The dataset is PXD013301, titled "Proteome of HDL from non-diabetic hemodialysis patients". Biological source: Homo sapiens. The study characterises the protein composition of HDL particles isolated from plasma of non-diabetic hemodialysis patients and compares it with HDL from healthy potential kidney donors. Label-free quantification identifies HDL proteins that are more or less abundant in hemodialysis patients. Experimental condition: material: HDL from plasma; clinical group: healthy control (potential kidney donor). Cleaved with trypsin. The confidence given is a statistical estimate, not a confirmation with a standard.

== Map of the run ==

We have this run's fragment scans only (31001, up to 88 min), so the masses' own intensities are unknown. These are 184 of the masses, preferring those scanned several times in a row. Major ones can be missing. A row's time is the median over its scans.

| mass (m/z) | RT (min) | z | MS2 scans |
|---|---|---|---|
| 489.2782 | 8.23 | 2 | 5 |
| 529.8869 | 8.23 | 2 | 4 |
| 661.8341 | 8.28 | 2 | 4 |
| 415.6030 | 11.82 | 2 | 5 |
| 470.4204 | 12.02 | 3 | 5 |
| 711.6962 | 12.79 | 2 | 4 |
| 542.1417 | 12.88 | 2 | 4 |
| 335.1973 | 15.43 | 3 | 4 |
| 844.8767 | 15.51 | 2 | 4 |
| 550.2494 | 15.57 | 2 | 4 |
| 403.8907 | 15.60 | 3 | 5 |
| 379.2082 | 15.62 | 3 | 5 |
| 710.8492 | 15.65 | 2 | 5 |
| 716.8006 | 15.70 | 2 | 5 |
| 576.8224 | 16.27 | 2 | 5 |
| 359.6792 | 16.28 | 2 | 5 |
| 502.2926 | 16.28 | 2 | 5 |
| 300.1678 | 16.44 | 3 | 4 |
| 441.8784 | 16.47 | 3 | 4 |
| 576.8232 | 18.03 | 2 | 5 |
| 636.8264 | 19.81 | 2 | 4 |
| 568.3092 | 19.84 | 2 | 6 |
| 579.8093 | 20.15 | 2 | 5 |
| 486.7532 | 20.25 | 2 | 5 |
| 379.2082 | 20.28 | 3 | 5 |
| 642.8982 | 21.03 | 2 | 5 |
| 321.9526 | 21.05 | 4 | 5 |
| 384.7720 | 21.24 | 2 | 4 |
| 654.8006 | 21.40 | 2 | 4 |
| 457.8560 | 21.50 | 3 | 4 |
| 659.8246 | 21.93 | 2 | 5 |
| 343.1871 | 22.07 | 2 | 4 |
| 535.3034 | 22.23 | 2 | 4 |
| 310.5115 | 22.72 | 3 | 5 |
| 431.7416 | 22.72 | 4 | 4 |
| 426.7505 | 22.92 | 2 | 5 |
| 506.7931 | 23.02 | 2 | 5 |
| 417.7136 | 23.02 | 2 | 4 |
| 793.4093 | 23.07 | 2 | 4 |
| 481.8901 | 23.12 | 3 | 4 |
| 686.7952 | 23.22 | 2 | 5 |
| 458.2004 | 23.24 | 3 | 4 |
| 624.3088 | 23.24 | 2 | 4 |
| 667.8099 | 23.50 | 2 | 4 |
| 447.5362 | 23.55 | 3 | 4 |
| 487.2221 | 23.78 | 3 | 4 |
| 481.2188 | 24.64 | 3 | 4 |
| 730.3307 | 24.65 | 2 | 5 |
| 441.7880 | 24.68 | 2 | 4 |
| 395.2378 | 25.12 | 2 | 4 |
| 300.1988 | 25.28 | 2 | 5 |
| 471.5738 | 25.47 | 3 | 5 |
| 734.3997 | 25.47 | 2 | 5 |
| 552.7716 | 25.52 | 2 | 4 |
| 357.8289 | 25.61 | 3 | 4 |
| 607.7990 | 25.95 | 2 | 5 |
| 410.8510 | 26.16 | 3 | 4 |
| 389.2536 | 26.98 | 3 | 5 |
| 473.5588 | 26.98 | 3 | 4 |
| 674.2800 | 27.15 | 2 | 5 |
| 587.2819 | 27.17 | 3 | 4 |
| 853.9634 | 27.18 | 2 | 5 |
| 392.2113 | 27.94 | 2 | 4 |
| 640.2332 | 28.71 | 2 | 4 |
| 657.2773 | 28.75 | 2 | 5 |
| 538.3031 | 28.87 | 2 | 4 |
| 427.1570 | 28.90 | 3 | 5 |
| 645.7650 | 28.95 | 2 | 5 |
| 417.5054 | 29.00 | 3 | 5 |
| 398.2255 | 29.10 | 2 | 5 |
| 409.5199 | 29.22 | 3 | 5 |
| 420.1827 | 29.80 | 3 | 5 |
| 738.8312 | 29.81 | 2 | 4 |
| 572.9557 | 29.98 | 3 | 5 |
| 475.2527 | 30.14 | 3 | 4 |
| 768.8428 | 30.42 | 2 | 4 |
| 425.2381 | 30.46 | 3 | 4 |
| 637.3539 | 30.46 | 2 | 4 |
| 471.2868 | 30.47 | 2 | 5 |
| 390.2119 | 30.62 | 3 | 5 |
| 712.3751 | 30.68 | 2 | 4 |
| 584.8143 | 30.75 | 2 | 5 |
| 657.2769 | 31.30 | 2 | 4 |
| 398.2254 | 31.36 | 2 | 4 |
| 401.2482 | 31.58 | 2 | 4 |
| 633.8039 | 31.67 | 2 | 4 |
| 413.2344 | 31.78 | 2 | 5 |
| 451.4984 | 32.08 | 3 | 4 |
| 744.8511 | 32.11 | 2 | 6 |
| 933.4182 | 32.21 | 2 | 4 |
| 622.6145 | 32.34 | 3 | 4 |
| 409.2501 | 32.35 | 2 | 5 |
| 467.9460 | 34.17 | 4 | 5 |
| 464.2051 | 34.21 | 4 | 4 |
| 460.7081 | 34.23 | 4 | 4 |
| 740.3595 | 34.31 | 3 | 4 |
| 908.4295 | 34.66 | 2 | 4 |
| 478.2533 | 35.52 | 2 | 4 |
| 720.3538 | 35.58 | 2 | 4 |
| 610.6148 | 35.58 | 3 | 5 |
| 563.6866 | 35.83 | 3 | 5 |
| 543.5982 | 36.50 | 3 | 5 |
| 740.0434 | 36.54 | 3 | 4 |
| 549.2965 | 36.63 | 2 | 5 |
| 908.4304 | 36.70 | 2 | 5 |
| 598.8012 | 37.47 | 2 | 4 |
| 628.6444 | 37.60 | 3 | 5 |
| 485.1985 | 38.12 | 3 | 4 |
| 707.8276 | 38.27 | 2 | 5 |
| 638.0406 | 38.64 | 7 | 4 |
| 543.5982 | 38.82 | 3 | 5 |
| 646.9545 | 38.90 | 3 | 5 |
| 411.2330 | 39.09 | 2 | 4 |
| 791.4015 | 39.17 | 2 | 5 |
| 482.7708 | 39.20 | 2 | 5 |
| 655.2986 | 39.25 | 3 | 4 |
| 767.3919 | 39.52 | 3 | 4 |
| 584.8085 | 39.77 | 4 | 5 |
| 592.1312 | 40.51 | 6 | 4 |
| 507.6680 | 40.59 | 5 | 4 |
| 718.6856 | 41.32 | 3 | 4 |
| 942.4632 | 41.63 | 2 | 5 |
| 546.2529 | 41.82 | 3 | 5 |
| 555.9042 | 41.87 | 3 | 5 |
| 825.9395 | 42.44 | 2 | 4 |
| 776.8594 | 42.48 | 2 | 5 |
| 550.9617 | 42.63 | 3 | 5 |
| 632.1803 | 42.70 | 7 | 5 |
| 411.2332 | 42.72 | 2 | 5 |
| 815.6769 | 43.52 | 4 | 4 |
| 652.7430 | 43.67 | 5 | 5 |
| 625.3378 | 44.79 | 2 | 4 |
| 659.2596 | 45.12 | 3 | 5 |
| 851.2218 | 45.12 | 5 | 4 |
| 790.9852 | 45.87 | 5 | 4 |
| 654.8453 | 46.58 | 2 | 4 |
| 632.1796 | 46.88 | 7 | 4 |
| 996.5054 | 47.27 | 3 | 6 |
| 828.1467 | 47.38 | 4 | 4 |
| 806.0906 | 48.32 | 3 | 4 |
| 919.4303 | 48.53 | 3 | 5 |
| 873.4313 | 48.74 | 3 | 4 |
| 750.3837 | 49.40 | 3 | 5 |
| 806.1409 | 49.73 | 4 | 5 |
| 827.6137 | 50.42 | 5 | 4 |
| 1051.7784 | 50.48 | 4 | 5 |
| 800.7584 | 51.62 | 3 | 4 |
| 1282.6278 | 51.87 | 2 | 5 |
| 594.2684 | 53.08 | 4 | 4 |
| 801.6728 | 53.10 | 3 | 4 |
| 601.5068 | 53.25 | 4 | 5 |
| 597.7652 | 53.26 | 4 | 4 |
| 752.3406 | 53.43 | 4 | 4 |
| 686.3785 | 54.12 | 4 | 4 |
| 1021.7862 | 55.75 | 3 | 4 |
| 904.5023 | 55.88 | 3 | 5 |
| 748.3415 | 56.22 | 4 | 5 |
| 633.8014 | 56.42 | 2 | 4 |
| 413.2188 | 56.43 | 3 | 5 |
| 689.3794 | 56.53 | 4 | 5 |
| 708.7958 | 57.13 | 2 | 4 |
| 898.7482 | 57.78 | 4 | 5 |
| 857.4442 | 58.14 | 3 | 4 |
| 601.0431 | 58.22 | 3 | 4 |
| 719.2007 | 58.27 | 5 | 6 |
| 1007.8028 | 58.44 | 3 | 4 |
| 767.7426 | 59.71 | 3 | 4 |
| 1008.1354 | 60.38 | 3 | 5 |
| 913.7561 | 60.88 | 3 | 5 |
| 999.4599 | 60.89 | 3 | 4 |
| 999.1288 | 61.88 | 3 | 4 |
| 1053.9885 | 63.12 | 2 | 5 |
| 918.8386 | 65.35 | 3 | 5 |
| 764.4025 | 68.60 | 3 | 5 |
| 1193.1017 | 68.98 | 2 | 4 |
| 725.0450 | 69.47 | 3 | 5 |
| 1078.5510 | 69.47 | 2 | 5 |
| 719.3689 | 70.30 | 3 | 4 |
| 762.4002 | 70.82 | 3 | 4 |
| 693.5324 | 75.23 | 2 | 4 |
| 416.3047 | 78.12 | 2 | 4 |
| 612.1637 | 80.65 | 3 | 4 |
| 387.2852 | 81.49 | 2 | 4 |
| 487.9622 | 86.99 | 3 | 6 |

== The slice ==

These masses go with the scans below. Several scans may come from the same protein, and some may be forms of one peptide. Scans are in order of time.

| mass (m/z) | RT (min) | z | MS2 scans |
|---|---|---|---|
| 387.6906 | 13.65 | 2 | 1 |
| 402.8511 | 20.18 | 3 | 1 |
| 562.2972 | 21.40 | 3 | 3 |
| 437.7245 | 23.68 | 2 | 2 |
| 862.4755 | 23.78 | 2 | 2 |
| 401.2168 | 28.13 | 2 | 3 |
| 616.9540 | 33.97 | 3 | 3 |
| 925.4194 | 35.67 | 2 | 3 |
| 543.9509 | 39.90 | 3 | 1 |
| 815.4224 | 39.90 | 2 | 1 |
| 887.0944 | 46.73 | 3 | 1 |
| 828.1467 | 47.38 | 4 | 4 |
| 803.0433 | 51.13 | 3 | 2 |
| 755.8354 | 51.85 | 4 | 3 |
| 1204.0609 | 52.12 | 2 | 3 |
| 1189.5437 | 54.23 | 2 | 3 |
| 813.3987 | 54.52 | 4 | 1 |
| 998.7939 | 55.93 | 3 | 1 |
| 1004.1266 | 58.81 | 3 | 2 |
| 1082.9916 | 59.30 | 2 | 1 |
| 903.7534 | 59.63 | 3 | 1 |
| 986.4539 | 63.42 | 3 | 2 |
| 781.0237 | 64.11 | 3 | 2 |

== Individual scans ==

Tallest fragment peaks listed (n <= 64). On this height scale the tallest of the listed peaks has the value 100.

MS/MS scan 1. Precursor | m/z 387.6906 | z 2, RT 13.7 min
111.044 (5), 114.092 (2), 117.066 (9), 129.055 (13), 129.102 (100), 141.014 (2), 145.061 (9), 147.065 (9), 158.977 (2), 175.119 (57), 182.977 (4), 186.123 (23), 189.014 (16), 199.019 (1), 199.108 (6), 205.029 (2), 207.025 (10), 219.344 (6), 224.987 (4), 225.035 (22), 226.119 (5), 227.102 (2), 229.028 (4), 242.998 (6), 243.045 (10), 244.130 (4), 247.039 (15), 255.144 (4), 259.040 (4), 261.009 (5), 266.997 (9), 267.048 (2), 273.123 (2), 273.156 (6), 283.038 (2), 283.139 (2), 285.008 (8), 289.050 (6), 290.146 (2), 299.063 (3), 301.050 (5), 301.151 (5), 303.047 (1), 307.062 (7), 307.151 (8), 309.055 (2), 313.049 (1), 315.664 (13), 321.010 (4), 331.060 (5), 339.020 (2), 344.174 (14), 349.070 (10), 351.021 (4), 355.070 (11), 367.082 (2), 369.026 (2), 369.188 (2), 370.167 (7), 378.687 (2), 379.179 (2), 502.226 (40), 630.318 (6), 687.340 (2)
Fragment annotation: 175.119: y1 | 502.226: y4 | 344.174: y6++ | 315.664: y5++ | 145.061: b2 | 117.066: a2 | 307.151: y5-NH3++ | 273.156: b3 | 630.318: y5 | 301.151: int(GKD) | 255.144: b3-H2O | 273.123: y2-NH3 | 378.687: parent-H2O++ | 687.340: y6 | 290.146: y2 | 369.188: y3-H2O | 379.179: parent-NH3++
Top candidate: SGKDPDR (confidence 95%)
From: Serum amyloid A-4 protein (SAA4, P35542)

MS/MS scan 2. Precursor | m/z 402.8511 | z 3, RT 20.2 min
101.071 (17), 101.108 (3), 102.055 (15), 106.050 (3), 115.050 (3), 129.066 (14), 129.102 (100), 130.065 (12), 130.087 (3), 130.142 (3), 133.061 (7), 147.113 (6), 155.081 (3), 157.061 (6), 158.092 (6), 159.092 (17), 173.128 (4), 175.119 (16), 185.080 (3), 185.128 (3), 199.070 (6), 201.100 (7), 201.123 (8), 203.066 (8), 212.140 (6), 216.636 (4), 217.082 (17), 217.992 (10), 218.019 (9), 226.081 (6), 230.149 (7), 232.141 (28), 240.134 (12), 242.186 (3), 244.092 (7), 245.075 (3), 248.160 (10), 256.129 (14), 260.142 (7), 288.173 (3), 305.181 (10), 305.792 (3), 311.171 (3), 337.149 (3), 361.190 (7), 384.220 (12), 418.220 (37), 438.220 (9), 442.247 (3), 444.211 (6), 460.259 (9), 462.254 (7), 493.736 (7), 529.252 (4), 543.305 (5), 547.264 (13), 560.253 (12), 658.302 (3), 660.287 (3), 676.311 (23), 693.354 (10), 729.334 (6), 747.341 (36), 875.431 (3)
Fragment annotation: 418.220: y3 | 747.341: y6 | 232.141: y2 | 676.311: y5 | 159.092: W immonium | 175.119: y1 | 102.055: E immonium | 547.264: y4 | 560.253: y9++ | 438.220: y7++ | 203.066: b2 | 493.736: y8-H2O++ | 201.100: y3-NH3++ | 444.211: int(N(deam)EKA) | 158.092: y1-NH3 | 729.334: y6-H2O | 529.252: y4-H2O | 875.431: y7 | 658.302: y5-H2O | 101.108: K immonium | 660.287: b6
Top candidate: SN(deam)EKAEEWGR (confidence 99%)
From: Serum amyloid A-4 protein (SAA4, P35542)

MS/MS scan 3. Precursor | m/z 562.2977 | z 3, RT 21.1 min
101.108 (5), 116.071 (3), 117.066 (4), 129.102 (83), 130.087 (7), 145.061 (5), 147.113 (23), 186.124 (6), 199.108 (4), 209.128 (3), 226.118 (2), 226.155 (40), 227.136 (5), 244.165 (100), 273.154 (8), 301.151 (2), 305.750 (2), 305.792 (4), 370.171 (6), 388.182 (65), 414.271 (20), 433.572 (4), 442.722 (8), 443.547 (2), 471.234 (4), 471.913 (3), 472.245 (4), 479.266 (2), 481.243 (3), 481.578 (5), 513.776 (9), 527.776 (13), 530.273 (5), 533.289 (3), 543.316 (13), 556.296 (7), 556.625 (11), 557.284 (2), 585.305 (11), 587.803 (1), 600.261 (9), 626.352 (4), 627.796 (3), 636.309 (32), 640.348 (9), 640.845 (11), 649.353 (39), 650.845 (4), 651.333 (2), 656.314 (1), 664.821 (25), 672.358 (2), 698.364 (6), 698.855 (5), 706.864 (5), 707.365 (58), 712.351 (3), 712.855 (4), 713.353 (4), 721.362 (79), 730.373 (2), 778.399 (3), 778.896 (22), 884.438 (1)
Fragment annotation: 244.165: y2 | 129.102: y1-H2O | 721.362: b13++ | 388.182: b4 | 226.155: y2-H2O | 649.353: y11++ | 636.309: b11++ | 664.821: b12++ | 147.113: y1 | 414.271: y4 | 543.316: y9++ | 640.845: y11-NH3++ | 556.625: parent-NH3+++ | 600.261: b6 | 640.348: y11-H2O++ | 273.154: b3 | 130.087: y1-NH3 | 556.296: parent-H2O+++ | 370.171: b4-H2O | 186.124: int(GK) | 530.273: b9++ | 101.108: K immonium | 227.136: y2-NH3 | 145.061: b2 | 706.864: y12++ | 713.353: b13-NH3++ isotope | 712.855: b13-NH3++ | 117.066: a2 | 626.352: y6 | 627.796: b11-NH3++ | 712.351: b13-H2O++ | 533.289: y14+++ | 672.358: int(PDRFR) | 301.151: int(GKD)
Top candidate: SGKDPDRFRPDGLPK (confidence 99%)
From: Serum amyloid A-4 protein (SAA4, P35542)

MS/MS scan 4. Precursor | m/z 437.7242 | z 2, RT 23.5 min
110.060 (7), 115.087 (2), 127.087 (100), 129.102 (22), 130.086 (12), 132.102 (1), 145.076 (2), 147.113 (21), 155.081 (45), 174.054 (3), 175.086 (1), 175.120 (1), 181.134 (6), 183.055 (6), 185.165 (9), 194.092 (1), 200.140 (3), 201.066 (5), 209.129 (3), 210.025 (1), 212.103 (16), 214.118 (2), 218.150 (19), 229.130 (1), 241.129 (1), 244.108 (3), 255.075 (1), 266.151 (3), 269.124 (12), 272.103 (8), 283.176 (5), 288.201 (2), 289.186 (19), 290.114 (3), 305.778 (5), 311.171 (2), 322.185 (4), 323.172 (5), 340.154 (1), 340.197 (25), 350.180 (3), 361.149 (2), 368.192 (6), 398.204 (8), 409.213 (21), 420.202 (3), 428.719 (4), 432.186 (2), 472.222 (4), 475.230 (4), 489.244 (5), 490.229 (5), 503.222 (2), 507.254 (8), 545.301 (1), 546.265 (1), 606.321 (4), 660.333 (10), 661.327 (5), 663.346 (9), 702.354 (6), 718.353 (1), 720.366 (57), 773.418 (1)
Fragment annotation: 127.087: a2 | 720.366: y7 | 155.081: b2 | 340.197: a5 | 129.102: y1-H2O | 147.113: y1 | 409.213: y8++ | 218.150: y2 | 289.186: y3 | 212.103: b3 | 269.124: b4 | 130.086: y1-NH3 | 663.346: y6 | 507.254: y4 | 368.192: b5 | 489.244: y4-H2O | 490.229: y4-NH3 | 606.321: y5 | 428.719: parent-H2O++ | 290.114: int(W(diox)A) | 350.180: b5-H2O | 200.140: y2-H2O | 432.186: int(GGVW(diox)) | 311.171: int(PGGV) | 214.118: int(GGV) | 361.149: int(W(diox)AA) | 241.129: a4 | 194.092: b3-H2O
Top candidate: GPGGVW(diox)AAK (confidence 90%)
From: Serum amyloid A-4 protein (SAA4, P35542)

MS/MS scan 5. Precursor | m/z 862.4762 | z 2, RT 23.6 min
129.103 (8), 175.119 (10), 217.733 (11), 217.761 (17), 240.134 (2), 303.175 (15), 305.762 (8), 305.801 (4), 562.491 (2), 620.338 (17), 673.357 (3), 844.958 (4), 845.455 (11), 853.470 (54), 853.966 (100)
Fragment annotation: -
Top candidate: no peptide assigned

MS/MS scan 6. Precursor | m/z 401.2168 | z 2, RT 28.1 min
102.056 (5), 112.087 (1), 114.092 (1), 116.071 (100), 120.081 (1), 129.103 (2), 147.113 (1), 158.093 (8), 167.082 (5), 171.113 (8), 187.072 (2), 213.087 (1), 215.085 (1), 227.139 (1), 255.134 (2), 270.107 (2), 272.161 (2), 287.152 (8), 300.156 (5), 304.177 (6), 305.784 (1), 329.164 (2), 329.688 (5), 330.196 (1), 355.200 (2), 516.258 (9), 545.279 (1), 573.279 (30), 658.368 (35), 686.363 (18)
Fragment annotation: 116.071: y1 | 658.368: a6 | 573.279: b5 | 686.363: b6 | 516.258: b4 | 287.152: b2-NH3 | 171.113: int(GL) | 304.177: b2 | 270.107: int(PDG) | 213.087: int(PD) | 112.087: R-NH3 immonium | 120.081: F immonium
Top candidate: FRPDGLP (confidence 95%)
From: Serum amyloid A-4 protein (SAA4, P35542)

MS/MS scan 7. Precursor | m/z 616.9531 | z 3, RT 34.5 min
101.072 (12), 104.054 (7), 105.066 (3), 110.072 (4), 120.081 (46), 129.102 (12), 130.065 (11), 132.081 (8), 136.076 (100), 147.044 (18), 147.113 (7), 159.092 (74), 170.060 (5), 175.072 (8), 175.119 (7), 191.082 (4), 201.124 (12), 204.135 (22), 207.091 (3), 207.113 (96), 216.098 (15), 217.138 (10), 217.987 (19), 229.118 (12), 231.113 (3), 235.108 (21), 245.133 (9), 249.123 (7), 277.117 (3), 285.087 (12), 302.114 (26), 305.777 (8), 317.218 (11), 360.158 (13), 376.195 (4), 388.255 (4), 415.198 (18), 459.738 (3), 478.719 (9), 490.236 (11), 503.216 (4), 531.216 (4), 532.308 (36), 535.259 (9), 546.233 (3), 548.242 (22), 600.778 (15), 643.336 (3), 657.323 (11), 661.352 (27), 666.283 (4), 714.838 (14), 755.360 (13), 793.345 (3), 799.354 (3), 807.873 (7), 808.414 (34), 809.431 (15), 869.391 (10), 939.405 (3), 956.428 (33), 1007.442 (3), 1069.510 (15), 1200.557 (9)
Fragment annotation: 136.076: Y immonium | 207.113: a2 | 159.092: W immonium | 956.428: y8 | 302.114: int(WD) | 235.108: b2 | 415.198: int(WDI) | 600.778: y10++ | 1069.510: y9 | 714.838: y12++ | 360.158: int(DIM) | 755.360: y6 | 229.118: int(DI) | 201.124: int(IS) | 101.072: Q immonium | 657.323: y11++ | 490.236: y4 | 869.391: y7 | 217.138: int(IM-CO) | 478.719: y8++ | 1200.557: y10 | 245.133: int(IM) | 535.259: y9++ | 104.054: M immonium | 807.873: y13++ | 175.119: y1 | 376.195: y3 | 110.072: H immonium | 799.354: y13-NH3++ | 939.405: y8-NH3
Top candidate: AYWDIMISNHQNSNR (confidence 99%)
From: Serum amyloid A-4 protein (SAA4, P35542)

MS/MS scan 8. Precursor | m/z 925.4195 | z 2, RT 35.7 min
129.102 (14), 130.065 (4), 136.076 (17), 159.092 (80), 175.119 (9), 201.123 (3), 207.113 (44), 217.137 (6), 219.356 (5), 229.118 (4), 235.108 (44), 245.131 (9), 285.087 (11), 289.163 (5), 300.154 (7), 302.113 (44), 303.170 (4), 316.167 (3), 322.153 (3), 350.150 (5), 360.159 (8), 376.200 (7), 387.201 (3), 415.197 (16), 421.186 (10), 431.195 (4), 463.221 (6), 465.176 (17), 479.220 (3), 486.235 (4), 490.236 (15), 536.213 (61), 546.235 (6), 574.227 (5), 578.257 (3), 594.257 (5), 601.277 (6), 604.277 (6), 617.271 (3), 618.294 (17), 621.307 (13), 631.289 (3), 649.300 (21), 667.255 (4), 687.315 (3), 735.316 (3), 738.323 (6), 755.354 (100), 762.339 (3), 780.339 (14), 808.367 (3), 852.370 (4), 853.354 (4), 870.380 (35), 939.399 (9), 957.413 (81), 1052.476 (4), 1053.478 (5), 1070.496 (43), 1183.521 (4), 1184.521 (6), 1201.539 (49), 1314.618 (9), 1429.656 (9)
Compared with scan 7, this peptide measures about 0.99 Da heavier. Recurring here: that scan's b2, y1, y4 and y6. Shifted by that mass, divided by the ion's charge: scan 7's y7 to 870.380, y8 to 957.413, y9 to 1070.496, y10 to 1201.539, y10++ to 601.277.
Fragment annotation: 755.354: y6 | 957.413: y8 | 159.092: W immonium | 536.213: b4 | 1201.539: y10 | 207.113: a2 | 235.108: b2 | 302.113: int(WD) | 1070.496: y9 | 870.380: y7 | 649.300: b5 | 136.076: Y immonium | 465.176: int(YWD) | 618.294: y5 | 415.197: int(WDI) | 490.236: y4 | 780.339: b6 | 621.307: a5 | 421.186: b3 | 175.119: y1 | 939.399: y8-H2O | 1314.618: y11 | 1429.656: y12 | 245.131: int(IM) | 360.159: int(DIM) | 738.323: y6-NH3 | 1184.521: y10-NH3 | 546.235: int(WDIM) | 217.137: int(IM-CO) | 601.277: y10++ | 350.150: int(YW) | 289.163: y2 | 1053.478: y9-NH3 | 852.370: y7-H2O | 853.354: y7-NH3 | 1183.521: y10-H2O | 229.118: int(DI) | 578.257: int(YWDI) | 201.123: int(IS) | 631.289: b5-H2O | 322.153: int(YW-CO) | 808.367: y13++
Top candidate: AYWDIMISN(deam)HQNSNR (confidence 99%)
From: Serum amyloid A-4 protein (SAA4, P35542)

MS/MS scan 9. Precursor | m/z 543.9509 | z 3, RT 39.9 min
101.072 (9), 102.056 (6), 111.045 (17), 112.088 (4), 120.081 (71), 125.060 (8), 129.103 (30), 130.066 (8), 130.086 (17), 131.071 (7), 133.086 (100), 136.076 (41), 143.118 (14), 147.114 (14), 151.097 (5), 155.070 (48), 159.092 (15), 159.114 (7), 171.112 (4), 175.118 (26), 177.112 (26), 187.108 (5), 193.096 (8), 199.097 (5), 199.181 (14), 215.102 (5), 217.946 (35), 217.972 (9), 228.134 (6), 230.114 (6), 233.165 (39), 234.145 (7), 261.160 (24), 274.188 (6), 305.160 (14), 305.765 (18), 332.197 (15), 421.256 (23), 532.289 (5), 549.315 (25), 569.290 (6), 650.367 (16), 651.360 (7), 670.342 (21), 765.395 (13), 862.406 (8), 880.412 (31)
Fragment annotation: 120.081: F immonium | 136.076: Y immonium | 233.165: a2 | 880.412: y7 | 175.118: y1 | 549.315: y4 | 261.160: b2 | 421.256: y3 | 650.367: y5 | 332.197: b3 | 143.118: int(AV-CO) | 765.395: y6 | 101.072: Q immonium | 862.406: y7-H2O | 651.360: b6 | 274.188: y2 | 230.114: int(TQ) | 228.134: int(AVG) | 187.108: int(VD-CO) | 532.289: y4-NH3 | 215.102: int(VD) | 171.112: int(AV) | 112.088: R-NH3 immonium
Top candidate: FIAVGYVDDTQFVR (confidence 90%)
From: HLA class I histocompatibility antigen, A alpha chain (HLA-A, P04439)

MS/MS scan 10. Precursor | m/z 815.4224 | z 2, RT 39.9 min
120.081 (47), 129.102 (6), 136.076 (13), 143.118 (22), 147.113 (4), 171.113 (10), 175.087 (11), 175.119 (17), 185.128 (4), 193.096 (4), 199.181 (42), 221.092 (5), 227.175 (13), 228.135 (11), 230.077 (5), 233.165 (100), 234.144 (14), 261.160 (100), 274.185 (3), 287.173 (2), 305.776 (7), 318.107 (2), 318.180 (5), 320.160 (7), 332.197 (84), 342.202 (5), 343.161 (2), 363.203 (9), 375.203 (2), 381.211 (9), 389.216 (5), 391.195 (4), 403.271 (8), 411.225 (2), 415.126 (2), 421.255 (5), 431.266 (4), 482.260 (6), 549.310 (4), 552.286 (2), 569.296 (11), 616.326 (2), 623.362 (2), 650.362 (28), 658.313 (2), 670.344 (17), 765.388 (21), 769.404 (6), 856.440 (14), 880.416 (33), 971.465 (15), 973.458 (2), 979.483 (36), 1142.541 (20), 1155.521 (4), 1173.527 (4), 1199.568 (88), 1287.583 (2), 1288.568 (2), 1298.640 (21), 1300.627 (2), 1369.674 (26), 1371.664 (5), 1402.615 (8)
Same neutral mass as scan 9, at another charge and at about the same time. Shared peaks include scan 9's b3, y1, y2, y3, y4, y5, y6 and y7.
Fragment annotation: 233.165: a2 | 261.160: b2 | 1199.568: y10 | 332.197: b3 | 120.081: F immonium | 979.483: y8 | 880.416: y7 | 650.362: y5 | 1369.674: y12 | 143.118: int(AV-CO) | 1298.640: y11 | 765.388: y6 | 1142.541: y9 | 175.119: y1 | 136.076: Y immonium | 228.135: int(AVG) | 171.113: int(AV) | 403.271: a4 | 320.160: int(VGY) | 421.255: y3 | 221.092: int(GY) | 193.096: int(GY-CO) | 549.310: y4 | 431.266: b4 | 185.128: int(IA) | 391.195: int(AVGY) | 274.185: y2 | 375.203: int(QFV)
Top candidate: FIAVGYVDDTQFVR (confidence 90%)
From: HLA class I histocompatibility antigen, A alpha chain (HLA-A, P04439)

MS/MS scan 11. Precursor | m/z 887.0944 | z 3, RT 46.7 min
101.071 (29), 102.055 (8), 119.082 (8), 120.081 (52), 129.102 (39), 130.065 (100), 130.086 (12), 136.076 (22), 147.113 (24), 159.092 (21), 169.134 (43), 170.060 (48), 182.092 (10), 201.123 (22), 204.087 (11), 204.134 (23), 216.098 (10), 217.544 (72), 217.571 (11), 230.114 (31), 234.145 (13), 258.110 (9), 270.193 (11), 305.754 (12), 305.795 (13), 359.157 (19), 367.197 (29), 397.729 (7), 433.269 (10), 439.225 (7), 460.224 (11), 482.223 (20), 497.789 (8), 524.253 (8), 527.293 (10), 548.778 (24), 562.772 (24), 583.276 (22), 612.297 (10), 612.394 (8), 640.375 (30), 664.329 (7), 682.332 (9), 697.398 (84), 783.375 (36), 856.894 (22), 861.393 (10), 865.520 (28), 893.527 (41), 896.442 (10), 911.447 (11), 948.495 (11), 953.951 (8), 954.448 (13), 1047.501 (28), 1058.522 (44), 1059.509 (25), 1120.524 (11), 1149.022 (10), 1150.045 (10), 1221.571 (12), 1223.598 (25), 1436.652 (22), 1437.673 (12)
Fragment annotation: 120.081: F immonium | 1058.522: y9 | 129.102: y1-H2O | 783.375: y7 | 367.197: y3 | 101.071: a1 | 1223.598: b11 | 562.772: b10++ | 147.113: y1 | 204.134: y2 | 136.076: Y immonium | 583.276: y5 | 1436.652: y12 | 482.223: y4 | 1221.571: y10 | 130.086: y1-NH3 | 911.447: y8 | 612.297: b11++ | 182.092: b2-H2O | 682.332: y6 | 102.055: E immonium | 439.225: b4 | 664.329: y6-H2O
Top candidate: QAKE(-h2o)PC(cam)VESLVSQYFQTVTDYGK (confidence 45%); or QAKEPC(cam)VE(-h2o)SLVSQYFQTVTDYGK (confidence 25%); or QAKEPC(cam)VES(-h2o)LVSQYFQTVTDYGK (confidence 15%)
From: Apolipoprotein A-II (APOA2, P02652)

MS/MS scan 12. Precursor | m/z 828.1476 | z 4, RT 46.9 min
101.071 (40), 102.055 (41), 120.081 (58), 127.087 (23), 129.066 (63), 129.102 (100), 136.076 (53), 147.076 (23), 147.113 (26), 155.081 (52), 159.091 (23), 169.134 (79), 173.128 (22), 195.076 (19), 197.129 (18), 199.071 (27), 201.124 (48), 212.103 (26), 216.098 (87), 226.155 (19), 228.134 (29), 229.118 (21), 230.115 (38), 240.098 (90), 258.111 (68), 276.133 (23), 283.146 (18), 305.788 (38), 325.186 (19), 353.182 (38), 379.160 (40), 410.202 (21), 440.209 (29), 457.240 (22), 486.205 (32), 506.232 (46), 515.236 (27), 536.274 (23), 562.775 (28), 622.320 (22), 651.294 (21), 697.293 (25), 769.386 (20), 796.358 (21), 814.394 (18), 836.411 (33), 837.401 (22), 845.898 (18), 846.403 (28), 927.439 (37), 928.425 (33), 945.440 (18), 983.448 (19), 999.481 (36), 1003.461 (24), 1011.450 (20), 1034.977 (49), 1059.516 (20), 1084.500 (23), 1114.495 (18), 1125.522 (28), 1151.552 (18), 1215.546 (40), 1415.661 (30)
Fragment annotation: 129.102: y1-H2O | 120.081: F immonium | 136.076: Y immonium | 1034.977: y17++ | 506.232: b9-H2O++ | 102.055: E immonium | 101.071: a1 | 379.160: int(SQY) | 1215.546: y10 | 927.439: y15++ | 999.481: y8 | 836.411: y7 | 1415.661: y12 | 440.209: b4-NH3 | 1125.522: b10-NH3 | 562.775: b10-H2O++ | 846.403: y14++ isotope | 515.236: b9++ | 147.113: y1 | 212.103: y3++ | 697.293: b6-NH3 | 536.274: y4 | 1084.500: y18++ | 837.401: y14-NH3++ | 457.240: b4 | 796.358: b7-NH3 | 651.294: y5 | 410.202: y7-NH3++ | 1011.450: b9-H2O | 845.898: y14++ | 1151.552: y10-CH4SO | 1114.495: y9
Top candidate: QAKEPC(cam)VESLVSQYFQTVTDYGKDLM(ox)EK (confidence 99%)
From: Apolipoprotein A-II (APOA2, P02652)

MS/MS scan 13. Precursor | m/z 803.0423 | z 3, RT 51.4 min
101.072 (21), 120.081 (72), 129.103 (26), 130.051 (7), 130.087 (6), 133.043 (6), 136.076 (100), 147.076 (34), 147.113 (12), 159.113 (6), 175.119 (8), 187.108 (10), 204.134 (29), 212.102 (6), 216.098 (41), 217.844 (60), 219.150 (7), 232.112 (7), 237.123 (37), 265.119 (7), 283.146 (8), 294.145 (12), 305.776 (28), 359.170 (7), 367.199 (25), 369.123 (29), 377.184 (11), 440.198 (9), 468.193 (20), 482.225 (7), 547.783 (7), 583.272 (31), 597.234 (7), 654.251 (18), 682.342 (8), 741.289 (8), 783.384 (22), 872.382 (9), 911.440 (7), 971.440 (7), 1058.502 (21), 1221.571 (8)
Fragment annotation: 136.076: Y immonium | 120.081: F immonium | 216.098: int(SQ) | 583.272: y5 | 369.123: b3-H2O | 204.134: y2 | 129.103: y1-H2O | 367.199: y3 | 783.384: y7 | 1058.502: b9 | 101.072: Q immonium | 468.193: b4-H2O | 654.251: b5-H2O | 147.113: y1 | 377.184: int(FQT) | 187.108: y2-NH3 | 872.382: b7 | 741.289: b6-H2O | 682.342: y6 | 1221.571: y10 | 971.440: b8 | 482.225: y4 | 911.440: y8 | 359.170: int(FQT-H2O) | 133.043: C(cam) immonium | 130.087: y1-NH3
Top candidate: EPC(cam)VE(cam)SLVSQYFQTVTDYGK (confidence 70%)
From: Apolipoprotein A-II (APOA2, P02652), if the peptide is right

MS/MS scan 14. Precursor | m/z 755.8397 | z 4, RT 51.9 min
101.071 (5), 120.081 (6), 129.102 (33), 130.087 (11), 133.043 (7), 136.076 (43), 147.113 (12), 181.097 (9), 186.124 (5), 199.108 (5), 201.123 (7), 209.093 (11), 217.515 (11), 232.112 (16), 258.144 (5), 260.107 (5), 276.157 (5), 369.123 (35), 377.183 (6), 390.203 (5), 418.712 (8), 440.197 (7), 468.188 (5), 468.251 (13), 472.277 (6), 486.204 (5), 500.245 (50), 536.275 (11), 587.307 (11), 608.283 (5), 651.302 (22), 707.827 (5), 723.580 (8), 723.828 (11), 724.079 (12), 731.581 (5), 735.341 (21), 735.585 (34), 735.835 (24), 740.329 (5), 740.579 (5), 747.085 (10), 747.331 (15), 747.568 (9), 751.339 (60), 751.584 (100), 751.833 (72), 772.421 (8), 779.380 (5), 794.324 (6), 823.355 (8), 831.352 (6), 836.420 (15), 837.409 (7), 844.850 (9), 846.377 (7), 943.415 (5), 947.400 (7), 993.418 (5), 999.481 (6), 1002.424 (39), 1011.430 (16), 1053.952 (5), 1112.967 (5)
Fragment annotation: 751.584: parent-NH3++++ | 751.833: parent-NH3++++ isotope | 751.339: parent-H2O++++ | 500.245: y8++ | 136.076: Y immonium | 369.123: b3-H2O | 129.102: y1-H2O | 651.302: y5 | 232.112: int(C(cam)V-CO) | 836.420: y7 | 147.113: y1 | 724.079: y24++++ 2nd isotope | 587.307: y5-CH4SO | 723.828: y24++++ isotope | 130.087: y1-NH3 | 209.093: b2-H2O | 536.275: y4 | 418.712: y7++ | 772.421: y7-CH4SO | 723.580: y24++++ | 133.043: C(cam) immonium | 201.123: int(SL) | 472.277: y4-CH4SO | 377.183: int(FQT) | 120.081: F immonium | 999.481: y8 | 486.204: b4 | 390.203: y6++ | 1053.952: y17++ | 258.144: y2-H2O | 186.124: int(GK) | 276.157: y2 | 199.108: a2 | 101.071: Q immonium | 260.107: int(C(cam)V) | 468.188: b4-H2O
Top candidate: EPC(cam)VESLVSQYFQTVTDYGKDLM(ox)EK with a potassium ion in place of a proton (+37.956 Da) (unlocalised) (confidence 40%)
From: Apolipoprotein A-II (APOA2, P02652), if the peptide is right

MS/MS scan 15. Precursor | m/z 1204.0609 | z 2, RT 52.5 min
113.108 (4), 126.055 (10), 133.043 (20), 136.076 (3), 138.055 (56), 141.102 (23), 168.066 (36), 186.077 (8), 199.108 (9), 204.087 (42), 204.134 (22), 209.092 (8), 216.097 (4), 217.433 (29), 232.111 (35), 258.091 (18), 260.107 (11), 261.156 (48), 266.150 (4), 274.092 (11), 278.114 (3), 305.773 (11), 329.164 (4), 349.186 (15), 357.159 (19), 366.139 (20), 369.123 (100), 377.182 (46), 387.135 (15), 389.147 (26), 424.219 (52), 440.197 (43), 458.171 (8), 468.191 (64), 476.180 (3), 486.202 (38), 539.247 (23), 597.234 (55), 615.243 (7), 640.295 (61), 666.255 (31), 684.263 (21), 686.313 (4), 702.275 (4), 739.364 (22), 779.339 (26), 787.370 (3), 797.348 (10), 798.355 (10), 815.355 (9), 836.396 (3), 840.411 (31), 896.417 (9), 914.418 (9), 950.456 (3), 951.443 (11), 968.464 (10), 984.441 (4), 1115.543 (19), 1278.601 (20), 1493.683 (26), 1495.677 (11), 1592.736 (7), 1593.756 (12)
Fragment annotation: -
Top candidate: unknown

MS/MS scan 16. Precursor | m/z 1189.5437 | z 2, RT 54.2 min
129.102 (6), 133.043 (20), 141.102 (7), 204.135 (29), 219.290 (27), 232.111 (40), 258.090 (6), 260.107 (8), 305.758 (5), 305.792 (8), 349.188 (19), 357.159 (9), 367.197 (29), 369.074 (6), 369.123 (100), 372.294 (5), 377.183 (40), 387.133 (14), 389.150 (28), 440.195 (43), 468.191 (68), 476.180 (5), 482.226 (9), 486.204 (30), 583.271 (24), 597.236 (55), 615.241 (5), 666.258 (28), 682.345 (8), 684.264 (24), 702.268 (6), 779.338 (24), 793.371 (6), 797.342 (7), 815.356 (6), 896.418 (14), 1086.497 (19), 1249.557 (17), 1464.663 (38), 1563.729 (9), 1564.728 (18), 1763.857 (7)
Fragment annotation: 369.123: b3-H2O | 468.191: b4-H2O | 597.236: b5-H2O | 232.111: int(C(cam)V-CO) | 1464.663: y12 | 486.204: b4 | 204.135: y2 | 367.197: y3 | 389.150: int(C(cam)VE) | 684.264: b6-H2O | 583.271: y5 | 133.043: C(cam) immonium | 349.188: y3-H2O | 1086.497: y9 | 1249.557: y10 | 387.133: b3 | 896.418: b8-H2O | 1563.729: y13 | 357.159: int(PC(cam)V) | 482.226: y4 | 682.345: y6 | 260.107: int(C(cam)V) | 1763.857: y15 | 797.342: b7-H2O | 793.371: y7-H2O | 258.090: int(PC(cam)) | 129.102: y1-H2O | 815.356: b7 | 702.268: b6 | 615.241: b5 | 476.180: int(C(cam)VES)
Top candidate: EPC(cam)VESLVSQYFQT(fo)VTDYGK (confidence 90%)
From: Apolipoprotein A-II (APOA2, P02652)

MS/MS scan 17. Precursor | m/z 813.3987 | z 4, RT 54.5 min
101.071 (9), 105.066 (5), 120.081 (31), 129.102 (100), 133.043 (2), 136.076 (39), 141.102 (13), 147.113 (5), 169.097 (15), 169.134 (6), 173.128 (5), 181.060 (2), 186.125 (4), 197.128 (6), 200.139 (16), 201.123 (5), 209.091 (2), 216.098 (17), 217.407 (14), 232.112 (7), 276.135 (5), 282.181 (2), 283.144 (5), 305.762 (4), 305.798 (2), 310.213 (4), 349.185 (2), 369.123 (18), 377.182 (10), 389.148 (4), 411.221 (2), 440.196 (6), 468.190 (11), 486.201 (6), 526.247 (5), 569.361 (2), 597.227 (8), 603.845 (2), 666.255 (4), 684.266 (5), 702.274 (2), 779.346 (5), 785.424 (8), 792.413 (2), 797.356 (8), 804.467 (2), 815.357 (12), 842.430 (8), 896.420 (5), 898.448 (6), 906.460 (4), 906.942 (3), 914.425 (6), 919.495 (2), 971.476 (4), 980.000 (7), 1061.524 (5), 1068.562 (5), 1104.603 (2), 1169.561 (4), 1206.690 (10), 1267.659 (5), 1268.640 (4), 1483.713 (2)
Fragment annotation: 129.102: y1-H2O | 136.076: Y immonium | 120.081: F immonium | 369.123: b3-H2O | 815.357: b7 | 468.190: b4-H2O | 377.182: int(FQT) | 101.071: Q immonium | 597.227: b5-H2O | 842.430: y14++ | 797.356: b7-H2O | 980.000: y16++ | 486.201: b4 | 914.425: b8 | 147.113: y1 | 1267.659: y10 | 1061.524: y17++ | 684.266: b6-H2O | 896.420: b8-H2O | 971.476: y16-NH3++ | 389.148: int(C(cam)VE) | 906.460: y15++ | 133.043: C(cam) immonium | 804.467: y6 | 349.185: int(YGK) | 1104.603: y9 | 209.091: b2-H2O | 919.495: y7 | 702.274: b6
Top candidate: EPC(cam)VESLVSQYFQTVTDYGKDLMEK(cam)VK (confidence 35%); or EPC(cam)VESLVSQYFQTVTDYGKDLME(cam)KVK (confidence 25%); or EPC(cam)VESLVSQYFQTVTDYGKDLM(cam)EKVK (confidence 10%)
From: Apolipoprotein A-II (APOA2, P02652), if the peptide is right

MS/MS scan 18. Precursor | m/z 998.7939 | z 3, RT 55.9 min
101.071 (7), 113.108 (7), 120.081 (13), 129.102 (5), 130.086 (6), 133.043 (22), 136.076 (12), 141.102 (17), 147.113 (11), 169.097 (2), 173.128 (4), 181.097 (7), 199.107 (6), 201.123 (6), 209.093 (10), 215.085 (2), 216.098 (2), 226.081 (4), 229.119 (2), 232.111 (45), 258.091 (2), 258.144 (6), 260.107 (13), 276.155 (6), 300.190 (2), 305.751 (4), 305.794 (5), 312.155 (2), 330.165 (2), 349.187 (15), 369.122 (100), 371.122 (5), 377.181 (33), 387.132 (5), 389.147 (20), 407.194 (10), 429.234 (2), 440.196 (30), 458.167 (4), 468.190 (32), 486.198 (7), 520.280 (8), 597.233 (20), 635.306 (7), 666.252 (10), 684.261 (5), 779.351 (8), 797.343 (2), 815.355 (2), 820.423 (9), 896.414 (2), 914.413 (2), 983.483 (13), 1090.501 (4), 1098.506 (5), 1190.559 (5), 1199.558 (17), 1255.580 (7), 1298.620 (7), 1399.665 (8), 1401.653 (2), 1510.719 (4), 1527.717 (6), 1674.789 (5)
Against scan 16, this peptide measures about 616.29 Da heavier. Recurring here: that scan's b3, b4 and b7. Shifted by that mass: that scan's y2 to 820.423 (y7 here), y3 to 983.483 (y8 here), y4 to 1098.506 (y9 here), y5 to 1199.558 (y10 here), y6 to 1298.620 (y11 here).
Fragment annotation: 369.122: b3-H2O | 232.111: int(C(cam)V-CO) | 377.181: int(FQT) | 468.190: b4-H2O | 133.043: C(cam) immonium | 597.233: b5-H2O | 389.147: int(C(cam)VE) | 1199.558: y10 | 349.187: int(YGK) | 260.107: int(C(cam)V) | 120.081: F immonium | 983.483: y8 | 136.076: Y immonium | 147.113: y1 | 209.093: b2-H2O | 407.194: y3 | 820.423: y7 | 520.280: y4 | 1399.665: y12 | 486.198: b4 | 1298.620: y11 | 635.306: y5 | 101.071: Q immonium | 130.086: y1-NH3 | 199.107: a2 | 276.155: y2 | 258.144: y2-H2O | 201.123: int(SL) | 1527.717: y13 | 1674.789: y14 | 684.261: b6-H2O | 129.102: y1-H2O | 1190.559: y20++ | 387.132: b3 | 1098.506: y9 | 1510.719: y13-NH3 | 1090.501: y18++ | 173.128: int(SL-CO) | 330.165: int(ESL) | 300.190: int(SLV) | 815.355: b7 | 229.119: int(VE) | 258.091: int(PC(cam)) | 914.413: b8 | 429.234: int(VESL) | 312.155: int(ESL-H2O) | 896.414: b8-H2O | 797.343: b7-H2O
Top candidate: EPC(cam)VESLVS(fo)QYFQTVTDYGKDLMEK (confidence 85%)
From: Apolipoprotein A-II (APOA2, P02652)

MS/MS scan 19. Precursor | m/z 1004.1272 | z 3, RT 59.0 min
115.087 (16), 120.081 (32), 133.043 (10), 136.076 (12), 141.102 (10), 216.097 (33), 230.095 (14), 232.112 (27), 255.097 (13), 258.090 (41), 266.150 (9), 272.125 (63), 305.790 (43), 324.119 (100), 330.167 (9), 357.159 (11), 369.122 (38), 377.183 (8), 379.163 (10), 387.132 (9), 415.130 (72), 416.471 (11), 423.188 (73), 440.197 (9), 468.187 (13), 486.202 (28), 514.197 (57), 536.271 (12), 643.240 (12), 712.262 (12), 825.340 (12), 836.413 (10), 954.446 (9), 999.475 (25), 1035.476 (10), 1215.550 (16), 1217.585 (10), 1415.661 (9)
Fragment annotation: 423.188: y3 | 369.122: b3-H2O | 120.081: F immonium | 486.202: b4 | 999.475: y8 | 1215.550: y10 | 468.187: b4-H2O | 712.262: b6-H2O | 825.340: b7-H2O | 536.271: y4 | 136.076: Y immonium | 357.159: int(PC(cam)V) | 836.413: y7 | 133.043: C(cam) immonium | 1415.661: y12 | 387.132: b3
Top candidate: EPC(cam)VES(fo)LVSQYFQTVTDYGKDLM(ox)EK (confidence 25%); or (fo)-EPC(cam)VESLVSQYFQTVTDYGKDLM(ox)EK (confidence 15%)
From: Apolipoprotein A-II (APOA2, P02652), if the peptide is right

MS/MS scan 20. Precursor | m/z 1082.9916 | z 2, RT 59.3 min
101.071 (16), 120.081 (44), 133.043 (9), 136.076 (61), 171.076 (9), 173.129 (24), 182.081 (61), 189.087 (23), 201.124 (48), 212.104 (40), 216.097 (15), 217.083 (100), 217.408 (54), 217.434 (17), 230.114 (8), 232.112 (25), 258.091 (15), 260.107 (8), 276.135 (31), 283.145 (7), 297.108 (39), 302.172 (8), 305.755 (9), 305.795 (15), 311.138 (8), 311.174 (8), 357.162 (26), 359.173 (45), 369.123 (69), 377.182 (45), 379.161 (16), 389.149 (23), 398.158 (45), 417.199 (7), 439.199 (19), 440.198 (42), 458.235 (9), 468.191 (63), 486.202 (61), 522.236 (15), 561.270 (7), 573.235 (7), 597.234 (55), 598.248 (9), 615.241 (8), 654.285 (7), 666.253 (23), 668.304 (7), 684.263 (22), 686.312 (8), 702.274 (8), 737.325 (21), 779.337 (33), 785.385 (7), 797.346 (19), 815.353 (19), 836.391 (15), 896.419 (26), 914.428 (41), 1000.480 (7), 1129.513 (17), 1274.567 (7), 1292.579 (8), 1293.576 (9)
Against scan 16, this peptide measures about 213.10 Da lighter. Recurring here: scan 16's b4, b5, b6 and b7.
Fragment annotation: 217.083: int(ES) | 369.123: b3-H2O | 468.191: b4-H2O | 182.081: y1 | 486.202: b4 | 136.076: Y immonium | 597.234: b5-H2O | 201.124: int(SL) | 398.158: y3 | 377.182: int(FQT) | 359.173: int(FQT-H2O) | 120.081: F immonium | 914.428: b8 | 212.104: int(QT-H2O) | 297.108: y2 | 276.135: int(FQ) | 896.419: b8-H2O | 232.112: int(C(cam)V-CO) | 173.129: int(SL-CO) | 389.149: int(C(cam)VE) | 189.087: int(ES-CO) | 684.263: b6-H2O | 439.199: int(QYF) | 815.353: b7 | 797.346: b7-H2O | 1129.513: b10 | 379.161: int(SQY) | 101.071: Q immonium | 258.091: int(PC(cam)) | 216.097: int(SQ) | 133.043: C(cam) immonium | 1293.576: b11 isotope | 230.114: int(QT) | 260.107: int(C(cam)V) | 302.172: int(TVT) | 311.138: int(YF) | 686.312: int(PC(cam)VESL) | 1292.579: b11 | 615.241: b5 | 702.274: b6 | 1274.567: b11-H2O | 283.145: int(YF-CO) | 573.235: int(PC(cam)VES) | 417.199: int(TVTD)
Top candidate: EPC(cam)VESLVSQYFQTVTDY (confidence 99%)
From: Apolipoprotein A-II (APOA2, P02652)

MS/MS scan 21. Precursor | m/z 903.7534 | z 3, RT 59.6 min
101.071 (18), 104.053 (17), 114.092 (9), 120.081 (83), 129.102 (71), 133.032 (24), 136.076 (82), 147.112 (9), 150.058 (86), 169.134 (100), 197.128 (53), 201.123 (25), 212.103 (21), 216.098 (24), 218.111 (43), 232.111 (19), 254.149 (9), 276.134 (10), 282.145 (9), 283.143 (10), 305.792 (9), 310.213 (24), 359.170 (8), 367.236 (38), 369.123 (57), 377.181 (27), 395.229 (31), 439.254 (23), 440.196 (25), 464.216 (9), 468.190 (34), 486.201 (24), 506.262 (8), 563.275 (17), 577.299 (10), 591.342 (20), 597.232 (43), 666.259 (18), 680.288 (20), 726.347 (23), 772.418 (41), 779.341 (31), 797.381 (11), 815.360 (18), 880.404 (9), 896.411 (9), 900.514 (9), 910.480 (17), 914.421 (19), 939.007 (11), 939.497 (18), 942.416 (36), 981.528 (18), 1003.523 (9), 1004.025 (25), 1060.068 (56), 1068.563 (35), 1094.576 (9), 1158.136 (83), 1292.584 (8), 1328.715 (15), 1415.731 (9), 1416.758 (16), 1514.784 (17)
Relative to scan 20, the neutral mass is about 544.27 Da heavier. Recurring here: that scan's b4, b7, b8 and b11. Moved by the same mass: scan 20's y1 to 726.347 (y6 here), y3 to 942.416 (y8 here).
Fragment annotation: 150.058: y1 | 120.081: F immonium | 136.076: Y immonium | 369.123: b3-H2O | 597.232: b5-H2O | 942.416: y8 | 468.190: b4-H2O | 377.181: int(FQT) | 486.201: b4 | 726.347: y6 | 914.421: b8 | 815.360: b7 | 101.071: Q immonium | 563.275: y5 | 104.053: M immonium | 282.145: y5++ | 896.411: b8-H2O | 464.216: int(DYGK) | 1292.584: b11 | 359.170: int(FQT-H2O) | 506.262: y4
Top candidate: EPC(cam)VESLVSQYFQTVTDYGKDLM (confidence 90%)
From: Apolipoprotein A-II (APOA2, P02652)

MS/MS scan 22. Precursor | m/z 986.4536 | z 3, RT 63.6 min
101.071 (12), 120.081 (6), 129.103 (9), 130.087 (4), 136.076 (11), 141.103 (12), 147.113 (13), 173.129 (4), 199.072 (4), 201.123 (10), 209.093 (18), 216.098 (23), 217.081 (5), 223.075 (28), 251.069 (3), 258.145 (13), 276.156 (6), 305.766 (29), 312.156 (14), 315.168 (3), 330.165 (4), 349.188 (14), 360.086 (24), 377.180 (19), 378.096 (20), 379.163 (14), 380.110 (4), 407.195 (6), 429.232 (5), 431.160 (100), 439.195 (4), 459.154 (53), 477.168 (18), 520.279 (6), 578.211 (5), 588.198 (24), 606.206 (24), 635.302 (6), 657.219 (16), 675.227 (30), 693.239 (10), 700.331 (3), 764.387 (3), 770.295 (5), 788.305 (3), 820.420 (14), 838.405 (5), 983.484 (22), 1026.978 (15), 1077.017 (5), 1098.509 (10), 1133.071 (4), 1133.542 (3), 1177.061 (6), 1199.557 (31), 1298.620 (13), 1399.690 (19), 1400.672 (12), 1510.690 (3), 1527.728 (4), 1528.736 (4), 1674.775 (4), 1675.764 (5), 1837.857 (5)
Against scan 18, the neutral mass is about 37.02 Da lighter. The peaks in common include that scan's y5, y7, y8, y9, y10, y11, y12 and y13.
Fragment annotation: 459.154: b4-H2O | 1199.557: y10 | 675.227: b6-H2O | 223.075: int(C(triox)V-CO) | 606.206: b5 | 588.198: b5-H2O | 360.086: b3-H2O | 216.098: int(SQ) | 983.484: y8 | 378.096: b3 | 377.180: int(FQT) | 1399.690: y12 | 209.093: b2-H2O | 477.168: b4 | 1026.978: y17++ | 312.156: int(ESL-H2O) | 820.420: y7 | 379.163: int(SQY) | 349.188: int(YGK) | 1298.620: y11 | 258.145: y2-H2O | 147.113: y1 | 101.071: Q immonium | 136.076: Y immonium | 201.123: int(SL) | 1098.509: y9 | 693.239: b6 | 129.103: y1-H2O | 520.279: y4 | 407.195: y3 | 276.156: y2 | 635.302: y5 | 120.081: F immonium | 429.232: int(VESL) | 1837.857: y15 | 578.211: a5 | 217.081: int(ES) | 1528.736: y13 isotope | 130.087: y1-NH3 | 173.129: int(SL-CO) | 1527.728: y13 | 380.110: int(C(triox)VE) | 330.165: int(ESL) | 199.072: int(ES-H2O) | 439.195: int(QYF) | 1133.071: y19++ | 700.331: y12++ | 1510.690: y13-NH3 | 788.305: b7-H2O | 315.168: int(VSQ) | 251.069: int(C(triox)V)
Top candidate: EPC(triox)VESLVSQYFQTVTDYGKDLMEK (confidence 90%)
From: Apolipoprotein A-II (APOA2, P02652)

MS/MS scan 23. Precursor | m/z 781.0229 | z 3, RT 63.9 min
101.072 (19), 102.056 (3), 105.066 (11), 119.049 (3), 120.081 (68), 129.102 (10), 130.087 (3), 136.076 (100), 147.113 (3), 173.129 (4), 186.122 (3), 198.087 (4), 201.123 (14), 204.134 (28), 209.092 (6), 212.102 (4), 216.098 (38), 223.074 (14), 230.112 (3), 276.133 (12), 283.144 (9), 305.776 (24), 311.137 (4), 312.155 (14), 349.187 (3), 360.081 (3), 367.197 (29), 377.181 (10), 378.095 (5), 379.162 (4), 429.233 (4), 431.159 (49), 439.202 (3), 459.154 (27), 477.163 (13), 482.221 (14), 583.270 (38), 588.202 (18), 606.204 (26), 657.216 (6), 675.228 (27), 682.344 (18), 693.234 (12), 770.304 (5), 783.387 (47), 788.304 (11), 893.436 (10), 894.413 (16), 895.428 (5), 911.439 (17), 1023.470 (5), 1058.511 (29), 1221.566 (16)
Compared with scan 22, the neutral mass is about 616.29 Da lighter. Recurring here: scan 22's b3, b4, b5, b6 and y1. Shifted by that mass: scan 22's y7 to 204.134 (y2 here), y8 to 367.197 (y3 here), y9 to 482.221 (y4 here), y10 to 583.270 (y5 here), y11 to 682.344 (y6 here).
Fragment annotation: 136.076: Y immonium | 120.081: F immonium | 783.387: y7 | 583.270: y5 | 216.098: int(SQ) | 1058.511: y9 | 367.197: y3 | 204.134: y2 | 459.154: b4-H2O | 675.228: b6-H2O | 606.204: b5 | 101.072: Q immonium | 682.344: y6 | 588.202: b5-H2O | 911.439: y8 | 894.413: y8-NH3 | 1221.566: y10 | 482.221: y4 | 201.123: int(SL) | 477.163: b4 | 276.133: int(FQ) | 693.234: b6 | 788.304: b7-H2O | 377.181: int(FQT) | 893.436: y8-H2O | 129.102: y1-H2O | 283.144: int(YF-CO) | 209.092: b2-H2O | 378.095: b3 | 198.087: int(SQ-H2O) | 173.129: int(SL-CO) | 379.162: int(SQY) | 311.137: int(YF) | 212.102: int(QT-H2O) | 429.233: int(VESL) | 349.187: y3-H2O | 147.113: y1 | 130.087: y1-NH3 | 230.112: int(QT) | 186.122: y2-H2O | 360.081: b3-H2O | 102.056: a1
Top candidate: EPC(triox)VESLVSQYFQTVTDYGK (confidence 90%)
From: Apolipoprotein A-II (APOA2, P02652)

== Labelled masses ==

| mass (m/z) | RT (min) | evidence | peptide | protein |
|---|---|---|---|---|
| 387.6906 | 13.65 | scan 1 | SGKDPDR | SAA4 |
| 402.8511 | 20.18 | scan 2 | SN(deam)EKAEEWGR | SAA4 |
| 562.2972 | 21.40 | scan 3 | SGKDPDRFRPDGLPK | SAA4 |
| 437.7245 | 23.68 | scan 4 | GPGGVW(diox)AAK | SAA4 |
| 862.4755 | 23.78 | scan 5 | unknown | - |
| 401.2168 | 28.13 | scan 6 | FRPDGLP | SAA4 |
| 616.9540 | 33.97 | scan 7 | AYWDIMISNHQNSNR | SAA4 |
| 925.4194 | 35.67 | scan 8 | AYWDIMISN(deam)HQNSNR | SAA4 |
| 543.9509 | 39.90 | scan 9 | FIAVGYVDDTQFVR | HLA-A |
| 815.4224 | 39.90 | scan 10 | FIAVGYVDDTQFVR | HLA-A |
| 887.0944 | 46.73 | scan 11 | QAKE(-h2o)PC(cam)VESLVSQYFQTVTDYGK (site uncertain) | APOA2 |
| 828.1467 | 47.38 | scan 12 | QAKEPC(cam)VESLVSQYFQTVTDYGKDLM(ox)EK | APOA2 |
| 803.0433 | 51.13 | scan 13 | EPC(cam)VE(cam)SLVSQYFQTVTDYGK (uncertain) | APOA2, if the peptide is right |
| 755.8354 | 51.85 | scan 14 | EPC(cam)VESLVSQYFQTVTDYGKDLM(ox)EK plus a potassium ion in place of a proton (+37.956 Da), site not determined (only a guess) | APOA2, if the peptide is right |
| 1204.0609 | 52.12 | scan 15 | unknown | - |
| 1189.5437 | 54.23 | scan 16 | EPC(cam)VESLVSQYFQT(fo)VTDYGK | APOA2 |
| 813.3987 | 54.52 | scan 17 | EPC(cam)VESLVSQYFQTVTDYGKDLMEK(cam)VK (only a guess) | APOA2, if the peptide is right |
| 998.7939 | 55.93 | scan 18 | EPC(cam)VESLVS(fo)QYFQTVTDYGKDLMEK | APOA2 |
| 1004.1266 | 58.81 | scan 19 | EPC(cam)VES(fo)LVSQYFQTVTDYGKDLM(ox)EK (only a guess) | APOA2, if the peptide is right |
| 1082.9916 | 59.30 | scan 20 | EPC(cam)VESLVSQYFQTVTDY | APOA2 |
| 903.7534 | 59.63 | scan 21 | EPC(cam)VESLVSQYFQTVTDYGKDLM | APOA2 |
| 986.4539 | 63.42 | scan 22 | EPC(triox)VESLVSQYFQTVTDYGKDLMEK | APOA2 |
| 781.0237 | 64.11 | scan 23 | EPC(triox)VESLVSQYFQTVTDYGK | APOA2 |

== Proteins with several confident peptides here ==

- Scans 1, 2, 3, 4, 6, 7 and 8: 6 peptides of Serum amyloid A-4 protein (SAA4, P35542). These scans cover residues 38-52, 66-74 and 104-128 of its 130 residues.
- Scans 11, 12, 16, 18, 20, 21, 22 and 23: 6 peptides of Apolipoprotein A-II (APOA2, P02652). These scans cover residues 24-51 of its 100 residues. Scans 13, 14, 17 and 19 may belong here too.